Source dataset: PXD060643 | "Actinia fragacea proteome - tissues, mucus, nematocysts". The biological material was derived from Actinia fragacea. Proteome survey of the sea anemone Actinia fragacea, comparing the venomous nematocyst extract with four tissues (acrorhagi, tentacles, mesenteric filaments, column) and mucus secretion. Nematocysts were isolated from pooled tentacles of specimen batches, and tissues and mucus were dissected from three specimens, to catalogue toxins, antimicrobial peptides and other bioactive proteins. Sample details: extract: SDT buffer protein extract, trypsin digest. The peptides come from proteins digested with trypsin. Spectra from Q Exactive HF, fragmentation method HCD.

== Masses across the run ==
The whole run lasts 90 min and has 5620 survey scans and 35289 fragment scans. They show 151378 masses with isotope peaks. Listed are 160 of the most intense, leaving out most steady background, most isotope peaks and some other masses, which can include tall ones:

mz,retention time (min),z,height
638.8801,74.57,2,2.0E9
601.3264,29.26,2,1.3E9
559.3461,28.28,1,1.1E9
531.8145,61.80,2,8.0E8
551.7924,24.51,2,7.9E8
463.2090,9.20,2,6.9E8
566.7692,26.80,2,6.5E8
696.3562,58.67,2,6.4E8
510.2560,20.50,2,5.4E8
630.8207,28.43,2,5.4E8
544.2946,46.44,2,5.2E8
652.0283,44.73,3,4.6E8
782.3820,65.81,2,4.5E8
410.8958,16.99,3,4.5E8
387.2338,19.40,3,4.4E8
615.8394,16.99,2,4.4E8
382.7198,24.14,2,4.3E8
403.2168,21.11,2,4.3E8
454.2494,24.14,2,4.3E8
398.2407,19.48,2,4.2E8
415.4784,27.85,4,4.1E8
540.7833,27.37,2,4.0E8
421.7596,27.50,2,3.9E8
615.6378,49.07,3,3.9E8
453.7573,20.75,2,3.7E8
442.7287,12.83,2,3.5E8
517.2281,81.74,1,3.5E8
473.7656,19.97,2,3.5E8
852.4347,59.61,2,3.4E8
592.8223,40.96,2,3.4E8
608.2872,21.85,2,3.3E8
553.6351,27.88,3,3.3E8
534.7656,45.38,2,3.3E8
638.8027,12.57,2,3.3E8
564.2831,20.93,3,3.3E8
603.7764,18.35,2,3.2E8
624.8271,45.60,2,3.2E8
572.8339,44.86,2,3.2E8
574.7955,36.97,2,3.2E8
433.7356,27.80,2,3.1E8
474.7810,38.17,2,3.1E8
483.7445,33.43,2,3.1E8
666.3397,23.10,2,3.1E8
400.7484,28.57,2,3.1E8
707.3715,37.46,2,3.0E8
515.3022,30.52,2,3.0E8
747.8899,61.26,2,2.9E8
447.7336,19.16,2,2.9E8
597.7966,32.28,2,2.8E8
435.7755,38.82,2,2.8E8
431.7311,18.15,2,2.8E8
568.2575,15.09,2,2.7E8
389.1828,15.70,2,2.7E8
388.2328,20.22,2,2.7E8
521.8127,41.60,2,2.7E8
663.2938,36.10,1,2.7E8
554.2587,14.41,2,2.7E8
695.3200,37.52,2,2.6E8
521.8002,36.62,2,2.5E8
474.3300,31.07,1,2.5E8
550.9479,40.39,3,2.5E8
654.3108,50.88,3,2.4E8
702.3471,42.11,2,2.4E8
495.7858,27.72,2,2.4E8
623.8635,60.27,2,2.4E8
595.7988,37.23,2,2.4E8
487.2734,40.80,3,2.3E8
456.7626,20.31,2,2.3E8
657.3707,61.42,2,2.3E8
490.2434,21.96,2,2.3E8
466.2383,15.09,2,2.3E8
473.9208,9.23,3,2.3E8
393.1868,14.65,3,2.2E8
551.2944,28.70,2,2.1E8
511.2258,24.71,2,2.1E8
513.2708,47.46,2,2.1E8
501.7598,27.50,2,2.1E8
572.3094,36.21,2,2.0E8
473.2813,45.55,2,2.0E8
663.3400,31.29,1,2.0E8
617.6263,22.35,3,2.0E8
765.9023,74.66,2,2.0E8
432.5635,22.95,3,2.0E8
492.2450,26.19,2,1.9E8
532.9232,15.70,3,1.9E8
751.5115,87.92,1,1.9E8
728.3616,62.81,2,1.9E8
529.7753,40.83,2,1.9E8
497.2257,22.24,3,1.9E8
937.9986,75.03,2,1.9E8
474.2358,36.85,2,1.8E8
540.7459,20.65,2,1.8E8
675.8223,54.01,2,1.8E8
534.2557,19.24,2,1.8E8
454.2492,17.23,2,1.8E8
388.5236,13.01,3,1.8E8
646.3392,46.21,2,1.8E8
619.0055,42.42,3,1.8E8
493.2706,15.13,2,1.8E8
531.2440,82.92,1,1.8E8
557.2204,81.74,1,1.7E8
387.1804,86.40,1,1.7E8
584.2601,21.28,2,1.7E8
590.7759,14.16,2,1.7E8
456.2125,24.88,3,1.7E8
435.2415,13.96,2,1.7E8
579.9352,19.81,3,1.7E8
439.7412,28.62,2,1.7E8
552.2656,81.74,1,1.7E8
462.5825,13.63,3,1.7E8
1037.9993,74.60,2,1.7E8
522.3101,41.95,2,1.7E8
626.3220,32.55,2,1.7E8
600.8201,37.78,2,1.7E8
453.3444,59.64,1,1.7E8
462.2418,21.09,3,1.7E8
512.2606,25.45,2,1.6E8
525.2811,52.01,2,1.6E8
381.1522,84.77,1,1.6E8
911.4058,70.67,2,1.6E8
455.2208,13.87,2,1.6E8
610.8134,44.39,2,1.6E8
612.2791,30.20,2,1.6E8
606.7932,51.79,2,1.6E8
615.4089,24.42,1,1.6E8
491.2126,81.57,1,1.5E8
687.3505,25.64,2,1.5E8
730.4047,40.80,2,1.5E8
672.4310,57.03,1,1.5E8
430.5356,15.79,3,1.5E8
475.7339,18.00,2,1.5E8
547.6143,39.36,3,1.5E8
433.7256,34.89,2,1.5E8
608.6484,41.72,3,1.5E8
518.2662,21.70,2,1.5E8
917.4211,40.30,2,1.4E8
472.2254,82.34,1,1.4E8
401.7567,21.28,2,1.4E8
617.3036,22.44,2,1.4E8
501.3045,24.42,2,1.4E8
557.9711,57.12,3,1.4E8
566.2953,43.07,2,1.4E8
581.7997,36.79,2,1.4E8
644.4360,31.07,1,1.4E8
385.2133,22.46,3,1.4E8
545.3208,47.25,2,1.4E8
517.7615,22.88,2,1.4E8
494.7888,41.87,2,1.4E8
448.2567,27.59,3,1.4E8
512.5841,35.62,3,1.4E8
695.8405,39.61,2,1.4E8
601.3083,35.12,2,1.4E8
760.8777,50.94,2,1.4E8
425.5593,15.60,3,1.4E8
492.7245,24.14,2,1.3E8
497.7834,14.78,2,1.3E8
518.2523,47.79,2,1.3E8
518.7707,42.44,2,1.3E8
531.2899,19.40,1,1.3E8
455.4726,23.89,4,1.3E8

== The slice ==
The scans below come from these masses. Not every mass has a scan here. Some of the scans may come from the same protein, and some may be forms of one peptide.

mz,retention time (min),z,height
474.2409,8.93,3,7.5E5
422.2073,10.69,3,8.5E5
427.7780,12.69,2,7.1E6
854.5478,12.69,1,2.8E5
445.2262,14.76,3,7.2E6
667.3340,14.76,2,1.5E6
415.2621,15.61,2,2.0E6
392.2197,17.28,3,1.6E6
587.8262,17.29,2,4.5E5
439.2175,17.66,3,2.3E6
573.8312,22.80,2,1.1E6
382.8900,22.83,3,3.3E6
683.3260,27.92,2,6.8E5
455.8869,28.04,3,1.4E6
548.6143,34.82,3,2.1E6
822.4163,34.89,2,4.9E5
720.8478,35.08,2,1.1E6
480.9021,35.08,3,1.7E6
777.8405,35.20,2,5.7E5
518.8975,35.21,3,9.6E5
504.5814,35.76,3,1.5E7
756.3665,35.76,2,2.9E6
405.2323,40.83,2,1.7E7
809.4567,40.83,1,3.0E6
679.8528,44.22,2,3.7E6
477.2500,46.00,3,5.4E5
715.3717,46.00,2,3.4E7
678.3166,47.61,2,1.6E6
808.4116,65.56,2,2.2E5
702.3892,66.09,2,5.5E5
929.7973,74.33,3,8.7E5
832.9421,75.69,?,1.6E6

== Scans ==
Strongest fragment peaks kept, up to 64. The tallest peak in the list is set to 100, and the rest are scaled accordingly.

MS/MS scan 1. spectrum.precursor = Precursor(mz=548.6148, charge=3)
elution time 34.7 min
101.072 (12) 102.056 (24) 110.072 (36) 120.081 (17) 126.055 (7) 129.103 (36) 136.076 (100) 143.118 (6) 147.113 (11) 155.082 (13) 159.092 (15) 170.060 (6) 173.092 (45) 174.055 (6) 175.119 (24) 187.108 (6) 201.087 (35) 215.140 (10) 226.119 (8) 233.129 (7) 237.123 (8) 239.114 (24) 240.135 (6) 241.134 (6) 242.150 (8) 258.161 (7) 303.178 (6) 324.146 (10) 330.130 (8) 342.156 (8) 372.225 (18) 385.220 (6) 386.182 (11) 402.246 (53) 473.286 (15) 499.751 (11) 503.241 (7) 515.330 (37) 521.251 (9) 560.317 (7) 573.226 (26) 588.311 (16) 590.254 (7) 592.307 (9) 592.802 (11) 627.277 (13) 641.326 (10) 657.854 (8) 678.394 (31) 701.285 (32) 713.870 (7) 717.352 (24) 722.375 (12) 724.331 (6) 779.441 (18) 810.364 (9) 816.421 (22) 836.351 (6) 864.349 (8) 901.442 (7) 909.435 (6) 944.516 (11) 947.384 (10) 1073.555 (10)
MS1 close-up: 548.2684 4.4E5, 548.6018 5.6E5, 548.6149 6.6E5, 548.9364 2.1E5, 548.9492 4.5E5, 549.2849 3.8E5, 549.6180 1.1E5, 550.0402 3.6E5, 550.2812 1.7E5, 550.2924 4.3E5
Labelled peaks:
175.12: y1
303.18: y2
402.25: y3
473.29: y4
588.31: y5
717.35: y6
816.42: y7
944.52: y8
1073.56: y9
657.85: y11 2+
722.38: y12 2+
201.09: b2
330.13: b3
385.22: y3-NH3
592.31: y10-H2O 2+
592.80: y10-NH3 2+
173.09: a2
101.07: immonium Q
102.06: immonium E
ID: AEELQEKVEDAVQR (99%)
Source protein: Tropomyosin-2-like (LOC116301538, A0A6P8IIC1, Actinia tenebrosa)

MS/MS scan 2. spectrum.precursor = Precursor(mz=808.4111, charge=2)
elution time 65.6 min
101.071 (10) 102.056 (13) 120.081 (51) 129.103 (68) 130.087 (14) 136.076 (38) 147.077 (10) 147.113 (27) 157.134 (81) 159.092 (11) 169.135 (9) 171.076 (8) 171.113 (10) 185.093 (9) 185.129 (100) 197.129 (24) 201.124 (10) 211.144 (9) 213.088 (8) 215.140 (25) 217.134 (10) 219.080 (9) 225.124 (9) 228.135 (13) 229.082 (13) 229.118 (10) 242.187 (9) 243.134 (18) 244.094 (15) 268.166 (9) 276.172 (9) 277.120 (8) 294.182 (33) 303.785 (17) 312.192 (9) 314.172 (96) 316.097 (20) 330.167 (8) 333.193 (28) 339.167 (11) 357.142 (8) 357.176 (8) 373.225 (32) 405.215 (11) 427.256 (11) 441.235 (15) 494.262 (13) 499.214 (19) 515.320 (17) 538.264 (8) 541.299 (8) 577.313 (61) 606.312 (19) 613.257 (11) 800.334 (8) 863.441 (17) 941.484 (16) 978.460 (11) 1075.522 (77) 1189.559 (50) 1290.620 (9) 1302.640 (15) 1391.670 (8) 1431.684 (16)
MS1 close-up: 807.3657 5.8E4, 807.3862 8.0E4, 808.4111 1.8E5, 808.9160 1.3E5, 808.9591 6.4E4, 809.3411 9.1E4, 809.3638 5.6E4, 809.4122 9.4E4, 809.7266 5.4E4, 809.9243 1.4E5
Labelled peaks:
333.19: y2
577.31: y4
863.44: y7
978.46: y8
1075.52: y9
538.26: y9 2+
1189.56: y10
1302.64: y11
1431.68: y12
185.13: b2
314.17: b3
427.26: b4
541.30: b5
157.13: a2
185.09: PD-CO internal
213.09: PD internal
215.14: IE-CO internal
225.12: IE-H2O internal
228.14: IN internal
243.13: IE internal
276.17: FK internal
339.17: EIN-H2O internal
357.18: EIN internal
373.23: PFK internal
499.21: PDSAQ internal
101.07: immonium Q
102.06: immonium E
120.08: immonium F
159.09: immonium W
ID: AIEINPDSAQPFKW (99%)
Source protein: Hsc70-interacting protein-like isoform X1 (LOC116288312, A0A6P8H644, Actinia tenebrosa)

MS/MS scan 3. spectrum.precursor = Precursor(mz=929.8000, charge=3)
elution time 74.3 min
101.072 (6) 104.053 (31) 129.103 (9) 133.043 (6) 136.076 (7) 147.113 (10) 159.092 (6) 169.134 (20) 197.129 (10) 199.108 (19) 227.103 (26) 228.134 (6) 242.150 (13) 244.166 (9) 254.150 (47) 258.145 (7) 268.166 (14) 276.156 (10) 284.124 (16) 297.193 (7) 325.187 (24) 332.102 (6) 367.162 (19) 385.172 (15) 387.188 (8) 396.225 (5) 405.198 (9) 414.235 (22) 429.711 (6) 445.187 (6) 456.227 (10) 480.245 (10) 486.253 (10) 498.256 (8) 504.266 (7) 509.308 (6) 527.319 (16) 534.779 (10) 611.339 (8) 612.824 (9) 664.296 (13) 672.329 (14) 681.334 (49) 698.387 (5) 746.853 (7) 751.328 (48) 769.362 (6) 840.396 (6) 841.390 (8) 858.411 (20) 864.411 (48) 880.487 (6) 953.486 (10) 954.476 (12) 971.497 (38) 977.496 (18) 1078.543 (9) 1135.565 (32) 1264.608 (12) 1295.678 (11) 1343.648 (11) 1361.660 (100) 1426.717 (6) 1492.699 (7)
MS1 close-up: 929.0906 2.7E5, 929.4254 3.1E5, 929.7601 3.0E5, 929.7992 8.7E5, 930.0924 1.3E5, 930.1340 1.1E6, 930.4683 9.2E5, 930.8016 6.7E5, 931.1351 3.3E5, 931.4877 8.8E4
Labelled peaks:
147.11: y1
276.16: y2
405.20: y3
504.27: y4
664.30: y5
751.33: y6
864.41: y7
977.50: y8
1078.54: y9
1135.57: y10
1264.61: y11
1361.66: y12
681.33: y12 2+
1492.70: y13
746.85: y13 2+
414.24: b4
527.32: b5
698.39: b7
858.41: b8
971.50: b9
1295.68: b13
1426.72: b14
129.10: y1-H2O
258.15: y2-H2O
387.19: y3-H2O
486.25: y4-H2O
367.16: y6-H2O 2+
480.25: y8-H2O 2+
1343.65: y12-H2O
672.33: y12-H2O 2+
268.17: b3-H2O
396.23: b4-H2O
509.31: b5-H2O
840.40: b8-H2O
841.39: b8-NH3
953.49: b9-H2O
954.48: b9-NH3
169.13: PV-CO internal
197.13: PV internal
199.11: PE-CO internal
227.10: PE internal
228.13: VGA internal
242.15: LQ internal
254.15: PVG internal
284.12: PEG internal
325.19: PVGA internal
332.10: GNC(cam) internal
385.17: PEGT internal
445.19: IGNC(cam) internal
456.23: PVGAM internal
498.26: PEGTI internal
611.34: PEGTII internal
101.07: immonium Q
104.05: immonium M
133.04: immonium C(cam)
ID: ATLQIGNC(cam)LPVGAMPEGTIISC(cam)VEEK (99%)
Source protein: Large ribosomal subunit protein uL2 (LOC116300781, A0A6P8IFR2, Actinia tenebrosa)

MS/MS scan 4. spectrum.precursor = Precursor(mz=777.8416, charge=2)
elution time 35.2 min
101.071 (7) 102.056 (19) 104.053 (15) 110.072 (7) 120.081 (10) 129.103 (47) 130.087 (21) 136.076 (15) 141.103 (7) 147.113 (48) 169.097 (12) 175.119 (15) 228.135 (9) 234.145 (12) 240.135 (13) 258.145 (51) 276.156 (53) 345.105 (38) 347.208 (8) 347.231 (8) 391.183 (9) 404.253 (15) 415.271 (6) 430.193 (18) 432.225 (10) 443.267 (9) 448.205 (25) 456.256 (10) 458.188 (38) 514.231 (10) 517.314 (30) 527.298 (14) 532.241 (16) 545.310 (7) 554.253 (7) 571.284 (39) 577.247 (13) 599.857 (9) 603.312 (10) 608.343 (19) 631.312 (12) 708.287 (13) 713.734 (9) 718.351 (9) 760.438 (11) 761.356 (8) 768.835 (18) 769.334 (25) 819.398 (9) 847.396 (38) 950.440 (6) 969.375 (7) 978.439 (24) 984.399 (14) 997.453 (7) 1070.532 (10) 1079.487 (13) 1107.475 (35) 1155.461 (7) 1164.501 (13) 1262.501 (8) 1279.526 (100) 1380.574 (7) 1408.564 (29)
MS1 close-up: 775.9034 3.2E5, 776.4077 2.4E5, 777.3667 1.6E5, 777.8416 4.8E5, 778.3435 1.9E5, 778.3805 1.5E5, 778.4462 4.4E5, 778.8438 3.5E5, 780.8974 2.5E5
Labelled peaks:
147.11: y1
276.16: y2
391.18: y3
448.21: y4
577.25: y5
708.29: y6
984.40: y8
456.26: b4
571.28: b5
718.35: b6
847.40: b7
978.44: b8
1107.48: b9
1164.50: b10
1279.53: b11
1408.56: b12
129.10: y1-H2O
130.09: y1-NH3
258.15: y2-H2O
430.19: y4-H2O
1380.57: y12-H2O
1262.50: b11-NH3
819.40: a7
950.44: a8
1079.49: a9
768.84: parent-H2O 2+
769.33: parent-NH3 2+
102.06: immonium E
104.05: immonium M
120.08: immonium F
ID: RGLEDFEMEGDEK (99%)
Source protein: Tropomyosin-2-like (LOC116301538, A0A6P8IIC1, Actinia tenebrosa)

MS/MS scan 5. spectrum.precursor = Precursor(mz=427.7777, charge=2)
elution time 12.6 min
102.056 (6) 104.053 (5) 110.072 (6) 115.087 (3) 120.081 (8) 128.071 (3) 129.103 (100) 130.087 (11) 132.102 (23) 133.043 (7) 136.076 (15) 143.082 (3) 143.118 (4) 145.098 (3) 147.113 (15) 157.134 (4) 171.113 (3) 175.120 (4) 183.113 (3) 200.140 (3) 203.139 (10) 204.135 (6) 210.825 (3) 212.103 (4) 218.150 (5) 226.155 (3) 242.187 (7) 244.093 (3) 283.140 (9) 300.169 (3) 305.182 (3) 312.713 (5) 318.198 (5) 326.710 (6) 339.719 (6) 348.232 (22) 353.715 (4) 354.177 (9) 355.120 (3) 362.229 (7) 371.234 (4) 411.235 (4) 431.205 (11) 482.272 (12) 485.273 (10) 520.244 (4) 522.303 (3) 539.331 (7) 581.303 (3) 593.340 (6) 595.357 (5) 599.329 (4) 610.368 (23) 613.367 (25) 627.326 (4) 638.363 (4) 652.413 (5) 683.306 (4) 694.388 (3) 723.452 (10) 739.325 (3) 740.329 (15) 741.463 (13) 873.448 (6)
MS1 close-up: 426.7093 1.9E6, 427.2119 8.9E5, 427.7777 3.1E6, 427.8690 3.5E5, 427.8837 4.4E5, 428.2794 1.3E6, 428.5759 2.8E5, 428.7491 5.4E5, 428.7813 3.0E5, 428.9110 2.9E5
Labelled peaks:
132.10: y1
203.14: y2
485.27: y5
613.37: y6
741.46: y7
371.23: y7 2+
242.19: b2
652.41: b6
326.71: b6 2+
723.45: b7
362.23: b7 2+
318.20: b6-NH3 2+
353.72: b7-NH3 2+
283.14: PNA internal
354.18: PNAA internal
411.24: KPNA internal
ID: LKKPNAAI (95%)
Source protein: Hsc70-interacting protein-like isoform X1 (LOC116288312, A0A6P8H644, Actinia tenebrosa)

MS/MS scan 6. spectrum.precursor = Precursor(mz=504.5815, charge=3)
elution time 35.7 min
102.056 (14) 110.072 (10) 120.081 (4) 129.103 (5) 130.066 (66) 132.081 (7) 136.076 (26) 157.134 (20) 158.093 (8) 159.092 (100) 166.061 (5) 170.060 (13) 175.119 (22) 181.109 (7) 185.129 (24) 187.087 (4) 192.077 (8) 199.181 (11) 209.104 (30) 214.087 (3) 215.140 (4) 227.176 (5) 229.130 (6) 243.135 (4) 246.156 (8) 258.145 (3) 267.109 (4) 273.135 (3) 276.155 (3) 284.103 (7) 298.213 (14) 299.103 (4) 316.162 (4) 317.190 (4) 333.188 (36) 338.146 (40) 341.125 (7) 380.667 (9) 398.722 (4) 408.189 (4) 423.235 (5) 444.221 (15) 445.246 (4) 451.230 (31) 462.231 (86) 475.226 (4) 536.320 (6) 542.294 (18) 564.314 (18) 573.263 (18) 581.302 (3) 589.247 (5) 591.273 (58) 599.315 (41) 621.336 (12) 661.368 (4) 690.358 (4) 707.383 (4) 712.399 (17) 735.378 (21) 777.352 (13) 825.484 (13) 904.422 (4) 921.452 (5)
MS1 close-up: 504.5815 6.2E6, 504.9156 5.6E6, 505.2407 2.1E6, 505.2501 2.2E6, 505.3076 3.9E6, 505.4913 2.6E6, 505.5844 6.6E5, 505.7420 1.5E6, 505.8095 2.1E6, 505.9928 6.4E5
Labelled peaks:
175.12: y1
246.16: y2
333.19: y3
462.23: y4
591.27: y5
777.35: y6
209.10: b2
338.15: b3
451.23: b4
564.31: b5
621.34: b6
735.38: b7
921.45: b8
158.09: y1-NH3
229.13: y2-NH3
316.16: y3-NH3
444.22: y4-H2O
573.26: y5-H2O
380.67: y6-NH3 2+
181.11: a2
423.24: a4
536.32: a5
707.38: a7
199.18: LL-CO internal
215.14: EL-CO internal
227.18: LL internal
243.14: EL internal
267.11: HE internal
102.06: immonium E
110.07: immonium H
159.09: immonium W
ID: AHELLGNWEESAR (99%)
Source protein: Hsc70-interacting protein-like isoform X1 (LOC116288312, A0A6P8H644, Actinia tenebrosa)

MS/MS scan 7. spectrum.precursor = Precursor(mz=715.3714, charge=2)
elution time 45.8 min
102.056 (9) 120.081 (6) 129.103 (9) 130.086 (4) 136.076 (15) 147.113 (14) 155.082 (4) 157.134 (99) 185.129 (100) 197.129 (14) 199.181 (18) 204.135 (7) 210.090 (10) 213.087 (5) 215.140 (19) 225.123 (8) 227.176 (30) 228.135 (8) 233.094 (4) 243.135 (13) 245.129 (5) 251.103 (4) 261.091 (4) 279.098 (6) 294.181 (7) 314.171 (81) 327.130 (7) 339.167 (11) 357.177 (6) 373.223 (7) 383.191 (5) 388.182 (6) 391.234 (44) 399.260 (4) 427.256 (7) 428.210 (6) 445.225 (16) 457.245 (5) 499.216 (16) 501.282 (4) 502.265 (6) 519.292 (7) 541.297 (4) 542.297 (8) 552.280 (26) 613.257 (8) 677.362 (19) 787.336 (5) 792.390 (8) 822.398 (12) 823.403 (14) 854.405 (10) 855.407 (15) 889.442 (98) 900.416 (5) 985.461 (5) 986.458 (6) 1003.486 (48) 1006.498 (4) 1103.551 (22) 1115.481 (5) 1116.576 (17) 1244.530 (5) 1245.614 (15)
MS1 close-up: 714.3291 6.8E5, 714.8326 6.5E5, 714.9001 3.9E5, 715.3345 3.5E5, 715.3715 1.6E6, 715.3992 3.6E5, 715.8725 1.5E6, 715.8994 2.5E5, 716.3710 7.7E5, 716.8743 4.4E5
Relative to scan 2, this peptide measures about 186.08 Da lighter. Recurring here: that scan's b2, b3, b4 and b5. Moved by the same mass: scan 2's y2 to 147.11 (y1 here), y4 to 391.23 (y3 here), y7 to 677.36 (y6 here), y8 to 792.39 (y7 here), y9 to 889.44 (y8 here).
Labelled peaks:
147.11: y1
294.18: y2
391.23: y3
519.29: y4
677.36: y6
792.39: y7
889.44: y8
445.23: y8 2+
1003.49: y9
1116.58: y10
1245.61: y11
185.13: b2
314.17: b3
427.26: b4
541.30: b5
129.10: y1-H2O
130.09: y1-NH3
373.22: y3-H2O
501.28: y4-H2O
502.27: y4-NH3
388.18: y7-NH3 2+
986.46: y9-NH3
822.40: b8-H2O
157.13: a2
399.26: a4
213.09: PD internal
215.14: IE-CO internal
225.12: IE-H2O internal
228.14: IN internal
243.14: IE internal
245.13: PF internal
327.13: NPD internal
339.17: EIN-H2O internal
357.18: EIN internal
499.22: PDSAQ internal
102.06: immonium E
120.08: immonium F
ID: AIEINPDSAQPFK (99%)
Source protein: Hsc70-interacting protein-like isoform X1 (LOC116288312, A0A6P8H644, Actinia tenebrosa)

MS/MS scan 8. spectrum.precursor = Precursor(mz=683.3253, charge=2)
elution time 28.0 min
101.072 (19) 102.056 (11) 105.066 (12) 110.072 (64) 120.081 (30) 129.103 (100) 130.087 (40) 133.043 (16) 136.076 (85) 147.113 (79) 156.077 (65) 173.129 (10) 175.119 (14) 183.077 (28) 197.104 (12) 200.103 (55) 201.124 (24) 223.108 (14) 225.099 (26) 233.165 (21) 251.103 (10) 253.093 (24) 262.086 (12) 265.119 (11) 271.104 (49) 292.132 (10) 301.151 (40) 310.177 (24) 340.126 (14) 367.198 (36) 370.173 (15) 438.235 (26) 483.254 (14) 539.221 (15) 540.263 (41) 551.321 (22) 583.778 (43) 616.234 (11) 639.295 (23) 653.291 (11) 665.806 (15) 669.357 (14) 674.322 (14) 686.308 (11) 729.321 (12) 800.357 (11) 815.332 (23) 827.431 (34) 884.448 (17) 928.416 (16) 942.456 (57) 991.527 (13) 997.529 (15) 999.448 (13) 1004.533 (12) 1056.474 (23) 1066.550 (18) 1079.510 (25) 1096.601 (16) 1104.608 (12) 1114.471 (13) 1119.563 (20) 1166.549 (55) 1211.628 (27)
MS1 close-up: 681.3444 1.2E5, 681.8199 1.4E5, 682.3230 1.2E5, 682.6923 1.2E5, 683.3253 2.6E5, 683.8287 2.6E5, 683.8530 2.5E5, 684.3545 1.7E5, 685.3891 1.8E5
Labelled peaks:
147.11: y1
310.18: y2
367.20: y3
438.24: y4
551.32: y5
827.43: y7
942.46: y8
1079.51: y9
540.26: y9 2+
1166.55: y10
583.78: y10 2+
200.10: b2
539.22: b5
815.33: b7
928.42: b8
999.45: b9
1056.47: b10
129.10: y1-H2O
130.09: y1-NH3
639.30: y11-NH3 2+
183.08: b2-NH3
674.32: parent-H2O 2+
197.10: SH-CO internal
225.10: SH internal
253.09: HD internal
340.13: SHD internal
101.07: immonium Q
102.06: immonium E
110.07: immonium H
120.08: immonium F
136.08: immonium Y
ID: AQSHDFELAGYK (99%)
Source protein: Beta-ureidopropionase (LOC116289666, A0A6P8HIQ9, Actinia tenebrosa)

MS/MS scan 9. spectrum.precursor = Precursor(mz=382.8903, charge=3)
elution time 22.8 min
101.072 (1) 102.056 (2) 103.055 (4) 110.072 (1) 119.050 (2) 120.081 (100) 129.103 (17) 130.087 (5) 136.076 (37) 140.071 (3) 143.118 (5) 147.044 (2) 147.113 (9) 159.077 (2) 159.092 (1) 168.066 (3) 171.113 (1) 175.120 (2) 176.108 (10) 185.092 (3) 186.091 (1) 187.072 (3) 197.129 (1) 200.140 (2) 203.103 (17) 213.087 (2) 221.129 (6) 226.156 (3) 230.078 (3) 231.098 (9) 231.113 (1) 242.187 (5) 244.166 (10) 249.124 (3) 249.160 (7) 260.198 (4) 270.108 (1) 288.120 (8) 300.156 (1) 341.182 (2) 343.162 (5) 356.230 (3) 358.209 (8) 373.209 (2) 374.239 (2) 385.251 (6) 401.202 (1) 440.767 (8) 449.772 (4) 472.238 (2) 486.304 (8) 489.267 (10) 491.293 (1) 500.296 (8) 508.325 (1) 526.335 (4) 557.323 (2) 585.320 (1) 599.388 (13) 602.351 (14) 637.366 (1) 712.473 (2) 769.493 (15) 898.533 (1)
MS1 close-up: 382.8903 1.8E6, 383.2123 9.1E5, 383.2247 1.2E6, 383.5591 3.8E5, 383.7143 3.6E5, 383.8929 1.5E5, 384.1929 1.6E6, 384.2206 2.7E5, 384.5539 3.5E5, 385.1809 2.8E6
Labelled peaks:
147.11: y1
244.17: y2
358.21: y3
486.30: y4
599.39: y5
712.47: y6
769.49: y7
385.25: y7 2+
898.53: y8
449.77: y8 2+
500.30: y9 2+
249.12: b2
129.10: y1-H2O
130.09: y1-NH3
226.16: y2-H2O
341.18: y3-NH3
440.77: y8-H2O 2+
491.29: y9-H2O 2+
231.11: b2-H2O
221.13: a2
143.12: GI-CO internal
159.08: EG-CO internal
171.11: GI internal
187.07: EG internal
203.10: TE-CO internal
213.09: TE-H2O internal
231.10: TE internal
242.19: LK internal
270.11: TEG-H2O internal
288.12: TEG internal
300.16: EGI internal
356.23: LKN internal
401.20: TEGI internal
102.06: immonium E
120.08: immonium F
ID: FTEGILKNPK (99%)
Source protein: Hsc70-interacting protein-like isoform X1 (LOC116288312, A0A6P8H644, Actinia tenebrosa)

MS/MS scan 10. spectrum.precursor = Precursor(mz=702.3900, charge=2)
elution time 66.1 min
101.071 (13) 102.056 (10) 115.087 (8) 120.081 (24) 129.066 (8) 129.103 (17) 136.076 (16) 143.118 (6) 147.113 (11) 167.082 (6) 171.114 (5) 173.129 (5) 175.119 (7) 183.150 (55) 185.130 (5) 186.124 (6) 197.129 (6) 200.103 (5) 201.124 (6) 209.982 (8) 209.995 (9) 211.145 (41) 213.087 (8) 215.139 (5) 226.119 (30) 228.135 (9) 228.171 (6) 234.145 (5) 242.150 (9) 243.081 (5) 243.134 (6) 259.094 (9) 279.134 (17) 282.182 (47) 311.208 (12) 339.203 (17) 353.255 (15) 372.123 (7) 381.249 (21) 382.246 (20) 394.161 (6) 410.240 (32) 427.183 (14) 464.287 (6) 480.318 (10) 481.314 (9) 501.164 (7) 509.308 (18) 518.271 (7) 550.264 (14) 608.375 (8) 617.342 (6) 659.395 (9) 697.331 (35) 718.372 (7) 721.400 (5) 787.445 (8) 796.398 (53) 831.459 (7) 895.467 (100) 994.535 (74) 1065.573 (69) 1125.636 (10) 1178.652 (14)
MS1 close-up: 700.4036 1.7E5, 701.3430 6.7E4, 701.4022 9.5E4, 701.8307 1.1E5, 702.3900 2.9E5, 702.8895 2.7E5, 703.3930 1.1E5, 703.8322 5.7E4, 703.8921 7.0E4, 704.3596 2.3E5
Labelled peaks:
279.13: y2
394.16: y3
550.26: y4
697.33: y5
796.40: y6
895.47: y7
994.54: y8
1065.57: y9
1178.65: y10
129.07: b2
226.12: b3
339.20: b4
410.24: b5
509.31: b6
608.38: b7
1125.64: b11
101.07: a2
311.21: a4
382.25: a5
481.31: a6
143.12: AV-CO internal
171.11: AV internal
183.15: PL-CO internal
185.13: LA internal
211.15: PL internal
213.09: DP internal
282.18: APL internal
381.25: PLAV internal
480.32: PLAVV internal
518.27: VFRD internal
120.08: immonium F
136.08: immonium Y
ID: GAPLAVVVFRDPY (99%)
Source protein: Large ribosomal subunit protein uL2 (LOC116300781, A0A6P8IFR2, Actinia tenebrosa)

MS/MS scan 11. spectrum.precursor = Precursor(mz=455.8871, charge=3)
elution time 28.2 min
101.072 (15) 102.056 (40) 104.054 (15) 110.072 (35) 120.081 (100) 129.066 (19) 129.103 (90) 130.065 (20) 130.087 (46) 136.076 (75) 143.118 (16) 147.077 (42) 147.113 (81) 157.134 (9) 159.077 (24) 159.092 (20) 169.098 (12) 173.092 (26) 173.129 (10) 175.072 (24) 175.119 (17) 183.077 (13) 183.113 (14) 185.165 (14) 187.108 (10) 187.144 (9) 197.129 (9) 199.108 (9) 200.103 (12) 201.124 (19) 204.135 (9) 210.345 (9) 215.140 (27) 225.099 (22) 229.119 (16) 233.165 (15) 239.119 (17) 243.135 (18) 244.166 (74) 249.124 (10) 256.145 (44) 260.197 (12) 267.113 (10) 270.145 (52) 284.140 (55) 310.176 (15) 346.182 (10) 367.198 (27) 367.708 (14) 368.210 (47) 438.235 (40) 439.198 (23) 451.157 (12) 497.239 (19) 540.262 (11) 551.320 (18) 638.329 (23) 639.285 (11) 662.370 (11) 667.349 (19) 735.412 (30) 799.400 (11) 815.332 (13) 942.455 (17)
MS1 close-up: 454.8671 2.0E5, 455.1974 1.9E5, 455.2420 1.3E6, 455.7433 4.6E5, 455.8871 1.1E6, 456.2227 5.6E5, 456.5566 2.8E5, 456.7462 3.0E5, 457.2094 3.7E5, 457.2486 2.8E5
The same neutral mass as scan 8, at another charge and at about the same time. Shared peaks include scan 8's b7, y1, y2, y3, y4, y5, y8 and y9 2+.
Labelled peaks:
147.11: y1
310.18: y2
367.20: y3
438.24: y4
551.32: y5
942.46: y8
540.26: y9 2+
200.10: b2
815.33: b7
129.10: y1-H2O
130.09: y1-NH3
147.08: y2-NH3 2+
183.08: b2-NH3
101.07: immonium Q
102.06: immonium E
110.07: immonium H
120.08: immonium F
136.08: immonium Y
ID: AQSHDFELAGYK (99%)
Source protein: Beta-ureidopropionase (LOC116289666, A0A6P8HIQ9, Actinia tenebrosa)

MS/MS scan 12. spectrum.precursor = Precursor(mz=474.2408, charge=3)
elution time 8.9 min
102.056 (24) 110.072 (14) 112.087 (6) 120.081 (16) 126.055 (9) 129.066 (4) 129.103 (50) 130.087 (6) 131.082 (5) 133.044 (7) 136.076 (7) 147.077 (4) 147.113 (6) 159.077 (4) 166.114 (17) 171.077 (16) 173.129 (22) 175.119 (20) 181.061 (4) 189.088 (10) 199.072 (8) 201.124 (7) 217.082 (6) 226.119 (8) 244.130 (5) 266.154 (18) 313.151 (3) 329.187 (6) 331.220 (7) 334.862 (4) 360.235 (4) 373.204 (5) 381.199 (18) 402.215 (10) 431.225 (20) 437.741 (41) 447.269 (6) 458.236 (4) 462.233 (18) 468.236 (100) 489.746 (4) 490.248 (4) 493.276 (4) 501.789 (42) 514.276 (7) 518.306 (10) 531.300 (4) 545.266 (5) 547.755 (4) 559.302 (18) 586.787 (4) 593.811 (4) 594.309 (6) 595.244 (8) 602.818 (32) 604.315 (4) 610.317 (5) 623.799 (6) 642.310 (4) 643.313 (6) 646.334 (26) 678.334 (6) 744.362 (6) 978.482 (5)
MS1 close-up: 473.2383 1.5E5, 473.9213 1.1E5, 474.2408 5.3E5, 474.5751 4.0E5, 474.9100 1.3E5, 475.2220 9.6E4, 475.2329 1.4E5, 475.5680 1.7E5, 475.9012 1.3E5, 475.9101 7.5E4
Labelled peaks:
175.12: y1
331.22: y2
166.11: y2 2+
531.30: y4
266.15: y4 2+
381.20: y6 2+
437.74: y7 2+
501.79: y8 2+
559.30: y9 2+
373.20: y9 3+
602.82: y10 2+
402.22: y10 3+
646.33: y11 2+
431.23: y11 3+
217.08: b2
623.80: b11 2+
514.28: y4-NH3
643.31: y5-NH3
744.36: y6-NH3
493.28: y8-NH3 2+
593.81: y10-H2O 2+
594.31: y10-NH3 2+
199.07: b2-H2O
642.31: b6-H2O
102.06: a1
189.09: a2
468.24: parent-H2O 3+
244.13: DK internal
112.09: immonium R-NH3
ID: ESSDKLTEAERR (99%)
Source protein: Tropomyosin-2-like (LOC116301538, A0A6P8IIC1, Actinia tenebrosa)

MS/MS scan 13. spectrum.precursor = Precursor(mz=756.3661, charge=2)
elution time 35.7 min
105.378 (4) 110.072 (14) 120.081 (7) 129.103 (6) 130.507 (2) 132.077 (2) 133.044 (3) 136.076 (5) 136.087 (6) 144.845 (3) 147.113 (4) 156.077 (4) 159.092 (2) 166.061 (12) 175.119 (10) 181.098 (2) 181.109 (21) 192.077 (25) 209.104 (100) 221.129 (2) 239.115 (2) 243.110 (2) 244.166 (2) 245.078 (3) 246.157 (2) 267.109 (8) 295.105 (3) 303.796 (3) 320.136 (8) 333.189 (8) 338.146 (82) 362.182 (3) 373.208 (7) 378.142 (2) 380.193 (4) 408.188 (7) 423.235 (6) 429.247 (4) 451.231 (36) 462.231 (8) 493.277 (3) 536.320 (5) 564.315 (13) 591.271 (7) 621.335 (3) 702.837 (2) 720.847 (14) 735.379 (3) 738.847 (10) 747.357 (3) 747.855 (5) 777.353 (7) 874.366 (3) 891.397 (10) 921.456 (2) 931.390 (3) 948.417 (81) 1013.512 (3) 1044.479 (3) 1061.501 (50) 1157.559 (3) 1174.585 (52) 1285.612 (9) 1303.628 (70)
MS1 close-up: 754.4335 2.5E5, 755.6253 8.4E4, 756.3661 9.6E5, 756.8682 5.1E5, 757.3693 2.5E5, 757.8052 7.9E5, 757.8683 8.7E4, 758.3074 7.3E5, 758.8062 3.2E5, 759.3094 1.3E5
The same neutral mass as scan 6, at another charge and at about the same time. The peaks in common include scan 6's b7, b8, y1, y2, y3, y4, y5 and y6.
Labelled peaks:
175.12: y1
246.16: y2
333.19: y3
462.23: y4
591.27: y5
777.35: y6
891.40: y7
948.42: y8
1061.50: y9
1174.59: y10
1303.63: y11
720.85: y12 2+
209.10: b2
338.15: b3
451.23: b4
564.32: b5
621.34: b6
735.38: b7
921.46: b8
874.37: y7-NH3
931.39: y8-NH3
1044.48: y9-NH3
1157.56: y10-NH3
1285.61: y11-H2O
320.14: b3-H2O
181.11: a2
423.24: a4
536.32: a5
747.36: parent-H2O 2+
747.86: parent-NH3 2+
239.12: HE-CO internal
267.11: HE internal
362.18: HEL-H2O internal
380.19: HEL internal
493.28: HELL internal
110.07: immonium H
159.09: immonium W
ID: AHELLGNWEESAR (99%)
Source protein: Hsc70-interacting protein-like isoform X1 (LOC116288312, A0A6P8H644, Actinia tenebrosa)

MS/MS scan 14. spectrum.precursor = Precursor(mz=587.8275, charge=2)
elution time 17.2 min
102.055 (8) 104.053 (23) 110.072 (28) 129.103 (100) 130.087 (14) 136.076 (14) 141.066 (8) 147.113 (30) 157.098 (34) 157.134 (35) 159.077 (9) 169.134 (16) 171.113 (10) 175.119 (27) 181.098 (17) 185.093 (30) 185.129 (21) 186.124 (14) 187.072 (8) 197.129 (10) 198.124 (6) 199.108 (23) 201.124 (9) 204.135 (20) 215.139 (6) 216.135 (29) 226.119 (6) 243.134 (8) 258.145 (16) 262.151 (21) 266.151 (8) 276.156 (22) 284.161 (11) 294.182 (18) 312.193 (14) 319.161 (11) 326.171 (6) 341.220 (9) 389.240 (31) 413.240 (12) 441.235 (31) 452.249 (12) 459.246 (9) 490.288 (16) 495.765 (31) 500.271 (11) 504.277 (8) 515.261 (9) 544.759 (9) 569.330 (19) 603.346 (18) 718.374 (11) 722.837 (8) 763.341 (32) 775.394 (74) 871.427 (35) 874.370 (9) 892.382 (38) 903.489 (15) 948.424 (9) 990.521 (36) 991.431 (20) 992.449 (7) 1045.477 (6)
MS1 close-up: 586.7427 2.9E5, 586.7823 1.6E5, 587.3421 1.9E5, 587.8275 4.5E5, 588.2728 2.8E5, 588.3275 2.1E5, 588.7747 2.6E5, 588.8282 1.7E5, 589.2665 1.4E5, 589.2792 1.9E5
Labelled peaks:
175.12: y1
262.15: y2
504.28: y4
603.35: y5
718.37: y6
775.39: y7
903.49: y8
452.25: y8 2+
990.52: y9
495.77: y9 2+
185.13: b2
157.13: a2
102.06: immonium E
ID: ALSKGDVLESR (99%)
Source protein: Tropomyosin-2-like (LOC116301538, A0A6P8IIC1, Actinia tenebrosa)

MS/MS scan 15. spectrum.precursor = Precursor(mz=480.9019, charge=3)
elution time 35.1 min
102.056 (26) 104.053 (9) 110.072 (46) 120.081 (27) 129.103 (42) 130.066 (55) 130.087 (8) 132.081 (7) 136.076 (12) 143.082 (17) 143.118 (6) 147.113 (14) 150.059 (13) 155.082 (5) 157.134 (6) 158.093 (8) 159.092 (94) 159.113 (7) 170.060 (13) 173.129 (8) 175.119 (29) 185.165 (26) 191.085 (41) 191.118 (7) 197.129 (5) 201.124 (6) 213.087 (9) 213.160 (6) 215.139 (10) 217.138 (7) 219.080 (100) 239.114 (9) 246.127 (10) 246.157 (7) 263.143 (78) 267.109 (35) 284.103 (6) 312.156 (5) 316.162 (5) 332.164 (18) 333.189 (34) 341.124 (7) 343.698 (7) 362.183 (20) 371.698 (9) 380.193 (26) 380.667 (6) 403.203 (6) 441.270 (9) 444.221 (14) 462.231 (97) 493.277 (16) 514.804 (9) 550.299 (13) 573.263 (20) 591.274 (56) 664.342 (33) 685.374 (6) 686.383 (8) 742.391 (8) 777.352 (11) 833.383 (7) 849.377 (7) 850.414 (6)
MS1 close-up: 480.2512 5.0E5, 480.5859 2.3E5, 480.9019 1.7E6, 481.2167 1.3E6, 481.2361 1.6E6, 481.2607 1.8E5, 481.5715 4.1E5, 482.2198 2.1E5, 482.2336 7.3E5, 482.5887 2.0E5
Against scan 13, the neutral mass is about 71.03 Da lighter. Recurring here: scan 13's y1, y2, y3, y4, y5 and y6. Shifted by that mass: that scan's b3 to 267.11 (b2 here), b4 to 380.19 (b3 here), b5 to 493.28 (b4 here), b6 to 550.30 (b5 here), b7 to 664.34 (b6 here).
Labelled peaks:
175.12: y1
246.16: y2
333.19: y3
462.23: y4
591.27: y5
777.35: y6
267.11: b2
380.19: b3
493.28: b4
550.30: b5
664.34: b6
850.41: b7
158.09: y1-NH3
316.16: y3-NH3
444.22: y4-H2O
573.26: y5-H2O
380.67: y6-NH3 2+
362.18: b3-H2O
239.11: a2
102.06: immonium E
110.07: immonium H
159.09: immonium W
ID: HELLGNWEESAR (99%)
Source protein: Hsc70-interacting protein-like isoform X1 (LOC116288312, A0A6P8H644, Actinia tenebrosa)

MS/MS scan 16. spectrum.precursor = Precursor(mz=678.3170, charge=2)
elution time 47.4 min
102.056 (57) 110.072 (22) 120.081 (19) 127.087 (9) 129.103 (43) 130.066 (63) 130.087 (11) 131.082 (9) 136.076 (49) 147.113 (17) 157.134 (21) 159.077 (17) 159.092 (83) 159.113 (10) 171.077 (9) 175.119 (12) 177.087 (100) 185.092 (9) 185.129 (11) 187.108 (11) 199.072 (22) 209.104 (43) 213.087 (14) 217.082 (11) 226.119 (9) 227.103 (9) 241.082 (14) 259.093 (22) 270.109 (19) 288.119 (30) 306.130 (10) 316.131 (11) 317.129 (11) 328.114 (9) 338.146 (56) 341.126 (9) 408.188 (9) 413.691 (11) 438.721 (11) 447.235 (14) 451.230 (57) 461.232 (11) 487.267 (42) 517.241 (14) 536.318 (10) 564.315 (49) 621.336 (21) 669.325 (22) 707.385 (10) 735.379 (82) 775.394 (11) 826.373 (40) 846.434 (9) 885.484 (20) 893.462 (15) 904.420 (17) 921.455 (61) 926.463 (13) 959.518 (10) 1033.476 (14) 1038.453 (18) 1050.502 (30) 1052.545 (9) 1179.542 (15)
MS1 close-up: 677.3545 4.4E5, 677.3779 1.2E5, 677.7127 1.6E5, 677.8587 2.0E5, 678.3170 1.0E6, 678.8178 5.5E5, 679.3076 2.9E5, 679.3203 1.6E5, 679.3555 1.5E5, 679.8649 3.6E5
Relative to scan 13, this peptide measures about 156.10 Da lighter. The peaks in common include scan 13's b2, b3, b4, b5, b6, b7 and b8. Shifted by that mass: scan 13's y3 to 177.09 (y2 here), y4 to 306.13 (y3 here).
Labelled peaks:
177.09: y2
306.13: y3
209.10: b2
338.15: b3
451.23: b4
564.32: b5
621.34: b6
735.38: b7
921.46: b8
461.23: b8 2+
1050.50: b9
1179.54: b10
159.08: y2-H2O
288.12: y3-H2O
1033.48: b9-NH3
517.24: b9-NH3 2+
536.32: a5
707.39: a7
893.46: a8
199.07: ES-H2O internal
217.08: ES internal
241.08: EE-H2O internal
259.09: EE internal
316.13: WE internal
102.06: immonium E
110.07: immonium H
159.09: immonium W
ID: AHELLGNWEESA (99%)
Source protein: Hsc70-interacting protein-like isoform X1 (LOC116288312, A0A6P8H644, Actinia tenebrosa)

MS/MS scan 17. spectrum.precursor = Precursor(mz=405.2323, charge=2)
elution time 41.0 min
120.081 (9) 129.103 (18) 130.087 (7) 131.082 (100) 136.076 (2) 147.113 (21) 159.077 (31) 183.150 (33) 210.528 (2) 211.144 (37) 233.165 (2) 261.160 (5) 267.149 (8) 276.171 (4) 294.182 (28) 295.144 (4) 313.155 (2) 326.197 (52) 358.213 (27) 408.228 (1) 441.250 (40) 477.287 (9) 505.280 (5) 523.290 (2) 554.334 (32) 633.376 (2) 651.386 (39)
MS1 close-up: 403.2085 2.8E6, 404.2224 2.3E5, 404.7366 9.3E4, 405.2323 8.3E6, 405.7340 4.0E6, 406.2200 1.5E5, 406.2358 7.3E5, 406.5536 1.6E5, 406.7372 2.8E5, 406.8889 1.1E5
Labelled peaks:
147.11: y1
294.18: y2
441.25: y3
554.33: y4
651.39: y5
326.20: y5 2+
159.08: b2
129.10: y1-H2O
130.09: y1-NH3
276.17: y2-H2O
131.08: a2
183.15: PL-CO internal
211.14: PL internal
233.17: LF-CO internal
261.16: LF internal
267.15: FF-CO internal
295.14: FF internal
358.21: PLF internal
408.23: LFF internal
505.28: PLFF internal
120.08: immonium F
ID: SAPLFFK (99%)
Source protein: Hsc70-interacting protein-like isoform X1 (LOC116288312, A0A6P8H644, Actinia tenebrosa)

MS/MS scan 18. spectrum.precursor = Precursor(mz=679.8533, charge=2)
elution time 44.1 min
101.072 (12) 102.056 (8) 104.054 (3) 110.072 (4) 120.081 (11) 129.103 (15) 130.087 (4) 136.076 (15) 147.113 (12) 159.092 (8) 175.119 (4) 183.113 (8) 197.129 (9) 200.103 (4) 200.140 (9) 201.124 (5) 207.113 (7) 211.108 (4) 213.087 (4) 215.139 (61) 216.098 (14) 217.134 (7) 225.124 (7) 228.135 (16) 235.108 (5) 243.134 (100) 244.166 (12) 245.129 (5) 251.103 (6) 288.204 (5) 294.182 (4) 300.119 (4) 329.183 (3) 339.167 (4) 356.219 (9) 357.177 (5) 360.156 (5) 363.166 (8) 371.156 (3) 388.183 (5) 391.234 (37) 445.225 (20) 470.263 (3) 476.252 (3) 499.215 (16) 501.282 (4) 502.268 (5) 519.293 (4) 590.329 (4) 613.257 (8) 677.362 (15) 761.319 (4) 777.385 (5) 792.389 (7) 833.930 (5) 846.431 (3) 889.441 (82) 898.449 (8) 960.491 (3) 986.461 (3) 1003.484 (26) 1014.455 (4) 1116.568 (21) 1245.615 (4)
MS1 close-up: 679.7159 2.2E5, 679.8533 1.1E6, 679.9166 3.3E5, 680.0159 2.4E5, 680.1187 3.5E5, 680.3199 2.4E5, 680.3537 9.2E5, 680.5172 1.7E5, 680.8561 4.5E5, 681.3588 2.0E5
Relative to scan 7, this peptide measures about 71.04 Da lighter. The peaks in common include that scan's y4, y6, y7, y8, y8 2+, y9, y10 and y11. Moved by the same mass: that scan's b3 to 243.13 (b2 here), b4 to 356.22 (b3 here), b5 to 470.26 (b4 here).
Labelled peaks:
147.11: y1
294.18: y2
391.23: y3
519.29: y4
590.33: y5
677.36: y6
792.39: y7
889.44: y8
445.23: y8 2+
1003.48: y9
1116.57: y10
1245.62: y11
243.13: b2
356.22: b3
470.26: b4
129.10: y1-H2O
130.09: y1-NH3
501.28: y4-H2O
502.27: y4-NH3
388.18: y7-NH3 2+
986.46: y9-NH3
225.12: b2-H2O
215.14: a2
200.10: AQ internal
200.14: IN-CO internal
213.09: PD internal
217.13: PF-CO internal
228.14: IN internal
245.13: PF internal
300.12: PDS internal
339.17: EIN-H2O internal
357.18: EIN internal
371.16: PDSA internal
499.22: PDSAQ internal
101.07: immonium Q
102.06: immonium E
120.08: immonium F
ID: IEINPDSAQPFK (99%)
Source protein: Hsc70-interacting protein-like isoform X1 (LOC116288312, A0A6P8H644, Actinia tenebrosa)

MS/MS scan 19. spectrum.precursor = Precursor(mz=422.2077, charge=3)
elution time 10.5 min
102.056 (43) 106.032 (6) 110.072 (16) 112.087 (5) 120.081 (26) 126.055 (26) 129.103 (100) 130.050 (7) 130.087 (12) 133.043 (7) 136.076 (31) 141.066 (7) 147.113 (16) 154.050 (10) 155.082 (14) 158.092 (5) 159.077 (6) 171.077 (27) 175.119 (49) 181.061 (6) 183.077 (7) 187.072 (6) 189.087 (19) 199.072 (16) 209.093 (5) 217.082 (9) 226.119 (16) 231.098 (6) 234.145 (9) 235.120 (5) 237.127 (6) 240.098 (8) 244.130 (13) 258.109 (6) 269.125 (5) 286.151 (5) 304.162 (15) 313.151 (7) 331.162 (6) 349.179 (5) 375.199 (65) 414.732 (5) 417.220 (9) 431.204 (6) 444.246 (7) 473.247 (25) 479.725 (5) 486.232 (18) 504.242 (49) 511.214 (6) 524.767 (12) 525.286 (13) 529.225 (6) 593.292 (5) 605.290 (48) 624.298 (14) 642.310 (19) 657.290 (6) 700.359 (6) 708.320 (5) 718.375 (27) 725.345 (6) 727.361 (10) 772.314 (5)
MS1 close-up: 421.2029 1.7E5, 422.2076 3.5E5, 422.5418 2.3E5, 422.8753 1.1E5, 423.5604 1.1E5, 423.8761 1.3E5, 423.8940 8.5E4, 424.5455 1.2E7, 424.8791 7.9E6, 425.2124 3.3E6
Relative to scan 12, the neutral mass is about 156.10 Da lighter. Shared peaks include that scan's b2 and y1. Shifted by that mass, divided by the ion's charge: scan 12's y4 to 375.20 (y3 here), y10 2+ to 524.77 (y9 2+ here).
Labelled peaks:
175.12: y1
304.16: y2
375.20: y3
504.24: y4
605.29: y5
718.38: y6
524.77: y9 2+
217.08: b2
158.09: y1-NH3
286.15: y2-H2O
486.23: y4-H2O
700.36: y6-H2O
414.73: y7-H2O 2+
199.07: b2-H2O
529.23: b5-H2O
642.31: b6-H2O
102.06: a1
189.09: a2
231.10: TE internal
244.13: DK internal
313.15: SDK-H2O internal
331.16: SDK internal
444.25: SDKL internal
112.09: immonium R-NH3
ID: ESSDKLTEAER (99%)
Source protein: Tropomyosin-2-like (LOC116301538, A0A6P8IIC1, Actinia tenebrosa)

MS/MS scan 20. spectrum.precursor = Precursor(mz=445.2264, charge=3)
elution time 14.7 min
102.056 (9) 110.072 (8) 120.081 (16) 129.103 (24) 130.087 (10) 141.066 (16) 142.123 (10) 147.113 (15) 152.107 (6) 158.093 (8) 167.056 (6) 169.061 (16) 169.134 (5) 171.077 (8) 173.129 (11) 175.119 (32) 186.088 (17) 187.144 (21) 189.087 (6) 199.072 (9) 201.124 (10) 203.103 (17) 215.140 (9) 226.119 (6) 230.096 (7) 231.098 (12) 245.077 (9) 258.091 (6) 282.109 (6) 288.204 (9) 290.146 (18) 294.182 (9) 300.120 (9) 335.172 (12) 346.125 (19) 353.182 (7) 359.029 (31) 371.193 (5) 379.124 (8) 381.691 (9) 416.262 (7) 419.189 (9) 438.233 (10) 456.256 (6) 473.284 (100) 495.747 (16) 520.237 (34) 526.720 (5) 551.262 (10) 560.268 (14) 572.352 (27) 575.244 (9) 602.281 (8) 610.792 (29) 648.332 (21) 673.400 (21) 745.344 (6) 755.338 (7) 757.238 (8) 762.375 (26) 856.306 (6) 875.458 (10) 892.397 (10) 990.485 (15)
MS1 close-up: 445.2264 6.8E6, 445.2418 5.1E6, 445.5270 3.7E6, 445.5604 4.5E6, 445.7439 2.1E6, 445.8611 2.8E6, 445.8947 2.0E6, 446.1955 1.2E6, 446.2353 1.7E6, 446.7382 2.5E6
Labelled peaks:
175.12: y1
290.15: y2
419.19: y3
520.24: y4
648.33: y5
762.38: y6
381.69: y6 2+
875.46: y7
438.23: y7 2+
990.49: y8
495.75: y8 2+
560.27: y9 2+
610.79: y10 2+
215.14: b2
158.09: y1-NH3
745.34: y6-NH3
551.26: y9-H2O 2+
602.28: y10-NH3 2+
187.14: a2
346.13: TED internal
102.06: immonium E
ID: LTEDLNKTEDR (99%)
Source protein: Tropomyosin-2-like (LOC116301538, A0A6P8IIC1, Actinia tenebrosa)

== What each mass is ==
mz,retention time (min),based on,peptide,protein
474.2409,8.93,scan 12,ESSDKLTEAERR,Tropomyosin-2-like (A0A6P8IIC1)
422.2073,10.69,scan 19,ESSDKLTEAER,Tropomyosin-2-like (A0A6P8IIC1)
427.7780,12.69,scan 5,LKKPNAAI,Hsc70-interacting protein-like isoform X1 (A0A6P8H644)
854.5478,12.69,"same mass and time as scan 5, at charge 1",LKKPNAAI,Hsc70-interacting protein-like isoform X1 (A0A6P8H644)
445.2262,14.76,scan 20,LTEDLNKTEDR,Tropomyosin-2-like (A0A6P8IIC1)
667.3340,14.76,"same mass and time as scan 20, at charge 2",LTEDLNKTEDR,Tropomyosin-2-like (A0A6P8IIC1)
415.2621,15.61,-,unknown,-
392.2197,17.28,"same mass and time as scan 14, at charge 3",ALSKGDVLESR,Tropomyosin-2-like (A0A6P8IIC1)
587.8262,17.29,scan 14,ALSKGDVLESR,Tropomyosin-2-like (A0A6P8IIC1)
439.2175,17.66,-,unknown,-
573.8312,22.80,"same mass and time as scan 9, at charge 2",FTEGILKNPK,Hsc70-interacting protein-like isoform X1 (A0A6P8H644)
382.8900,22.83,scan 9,FTEGILKNPK,Hsc70-interacting protein-like isoform X1 (A0A6P8H644)
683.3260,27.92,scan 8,AQSHDFELAGYK,Beta-ureidopropionase (A0A6P8HIQ9)
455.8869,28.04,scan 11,AQSHDFELAGYK,Beta-ureidopropionase (A0A6P8HIQ9)
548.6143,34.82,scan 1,AEELQEKVEDAVQR,Tropomyosin-2-like (A0A6P8IIC1)
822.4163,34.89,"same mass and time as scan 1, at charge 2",AEELQEKVEDAVQR,Tropomyosin-2-like (A0A6P8IIC1)
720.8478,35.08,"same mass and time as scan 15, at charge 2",HELLGNWEESAR,Hsc70-interacting protein-like isoform X1 (A0A6P8H644)
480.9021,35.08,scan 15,HELLGNWEESAR,Hsc70-interacting protein-like isoform X1 (A0A6P8H644)
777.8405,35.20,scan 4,RGLEDFEMEGDEK,Tropomyosin-2-like (A0A6P8IIC1)
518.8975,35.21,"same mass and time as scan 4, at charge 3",RGLEDFEMEGDEK,Tropomyosin-2-like (A0A6P8IIC1)
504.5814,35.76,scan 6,AHELLGNWEESAR,Hsc70-interacting protein-like isoform X1 (A0A6P8H644)
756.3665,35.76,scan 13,AHELLGNWEESAR,Hsc70-interacting protein-like isoform X1 (A0A6P8H644)
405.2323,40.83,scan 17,SAPLFFK,Hsc70-interacting protein-like isoform X1 (A0A6P8H644)
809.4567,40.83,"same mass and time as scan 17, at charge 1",SAPLFFK,Hsc70-interacting protein-like isoform X1 (A0A6P8H644)
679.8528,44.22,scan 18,IEINPDSAQPFK,Hsc70-interacting protein-like isoform X1 (A0A6P8H644)
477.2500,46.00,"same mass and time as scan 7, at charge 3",AIEINPDSAQPFK,Hsc70-interacting protein-like isoform X1 (A0A6P8H644)
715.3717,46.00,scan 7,AIEINPDSAQPFK,Hsc70-interacting protein-like isoform X1 (A0A6P8H644)
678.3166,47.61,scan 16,AHELLGNWEESA,Hsc70-interacting protein-like isoform X1 (A0A6P8H644)
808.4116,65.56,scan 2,AIEINPDSAQPFKW,Hsc70-interacting protein-like isoform X1 (A0A6P8H644)
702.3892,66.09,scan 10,GAPLAVVVFRDPY,Large ribosomal subunit protein uL2 (A0A6P8IFR2)
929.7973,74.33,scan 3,ATLQIGNC(cam)LPVGAMPEGTIISC(cam)VEEK,Large ribosomal subunit protein uL2 (A0A6P8IFR2)
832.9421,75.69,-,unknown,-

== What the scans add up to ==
- Scans 1, 4, 12, 14, 19 and 20: 6 peptides of Tropomyosin-2-like (LOC116301538, A0A6P8IIC1, Actinia tenebrosa). These scans cover residues 55-65, 88-100, 117-128 and 139-163 of its 245 residues.
- Scans 2, 5, 6, 7, 9, 13, 15, 16, 17 and 18: 9 peptides of Hsc70-interacting protein-like isoform X1 (LOC116288312, A0A6P8H644, Actinia tenebrosa). These scans cover residues 147-163, 171-178, 184-197 and 201-213 of its 465 residues.
- Scans 3 and 10: 2 peptides of Large ribosomal subunit protein uL2 (LOC116300781, A0A6P8IFR2, Actinia tenebrosa). These scans cover residues 55-67 and 94-119 of its 258 residues.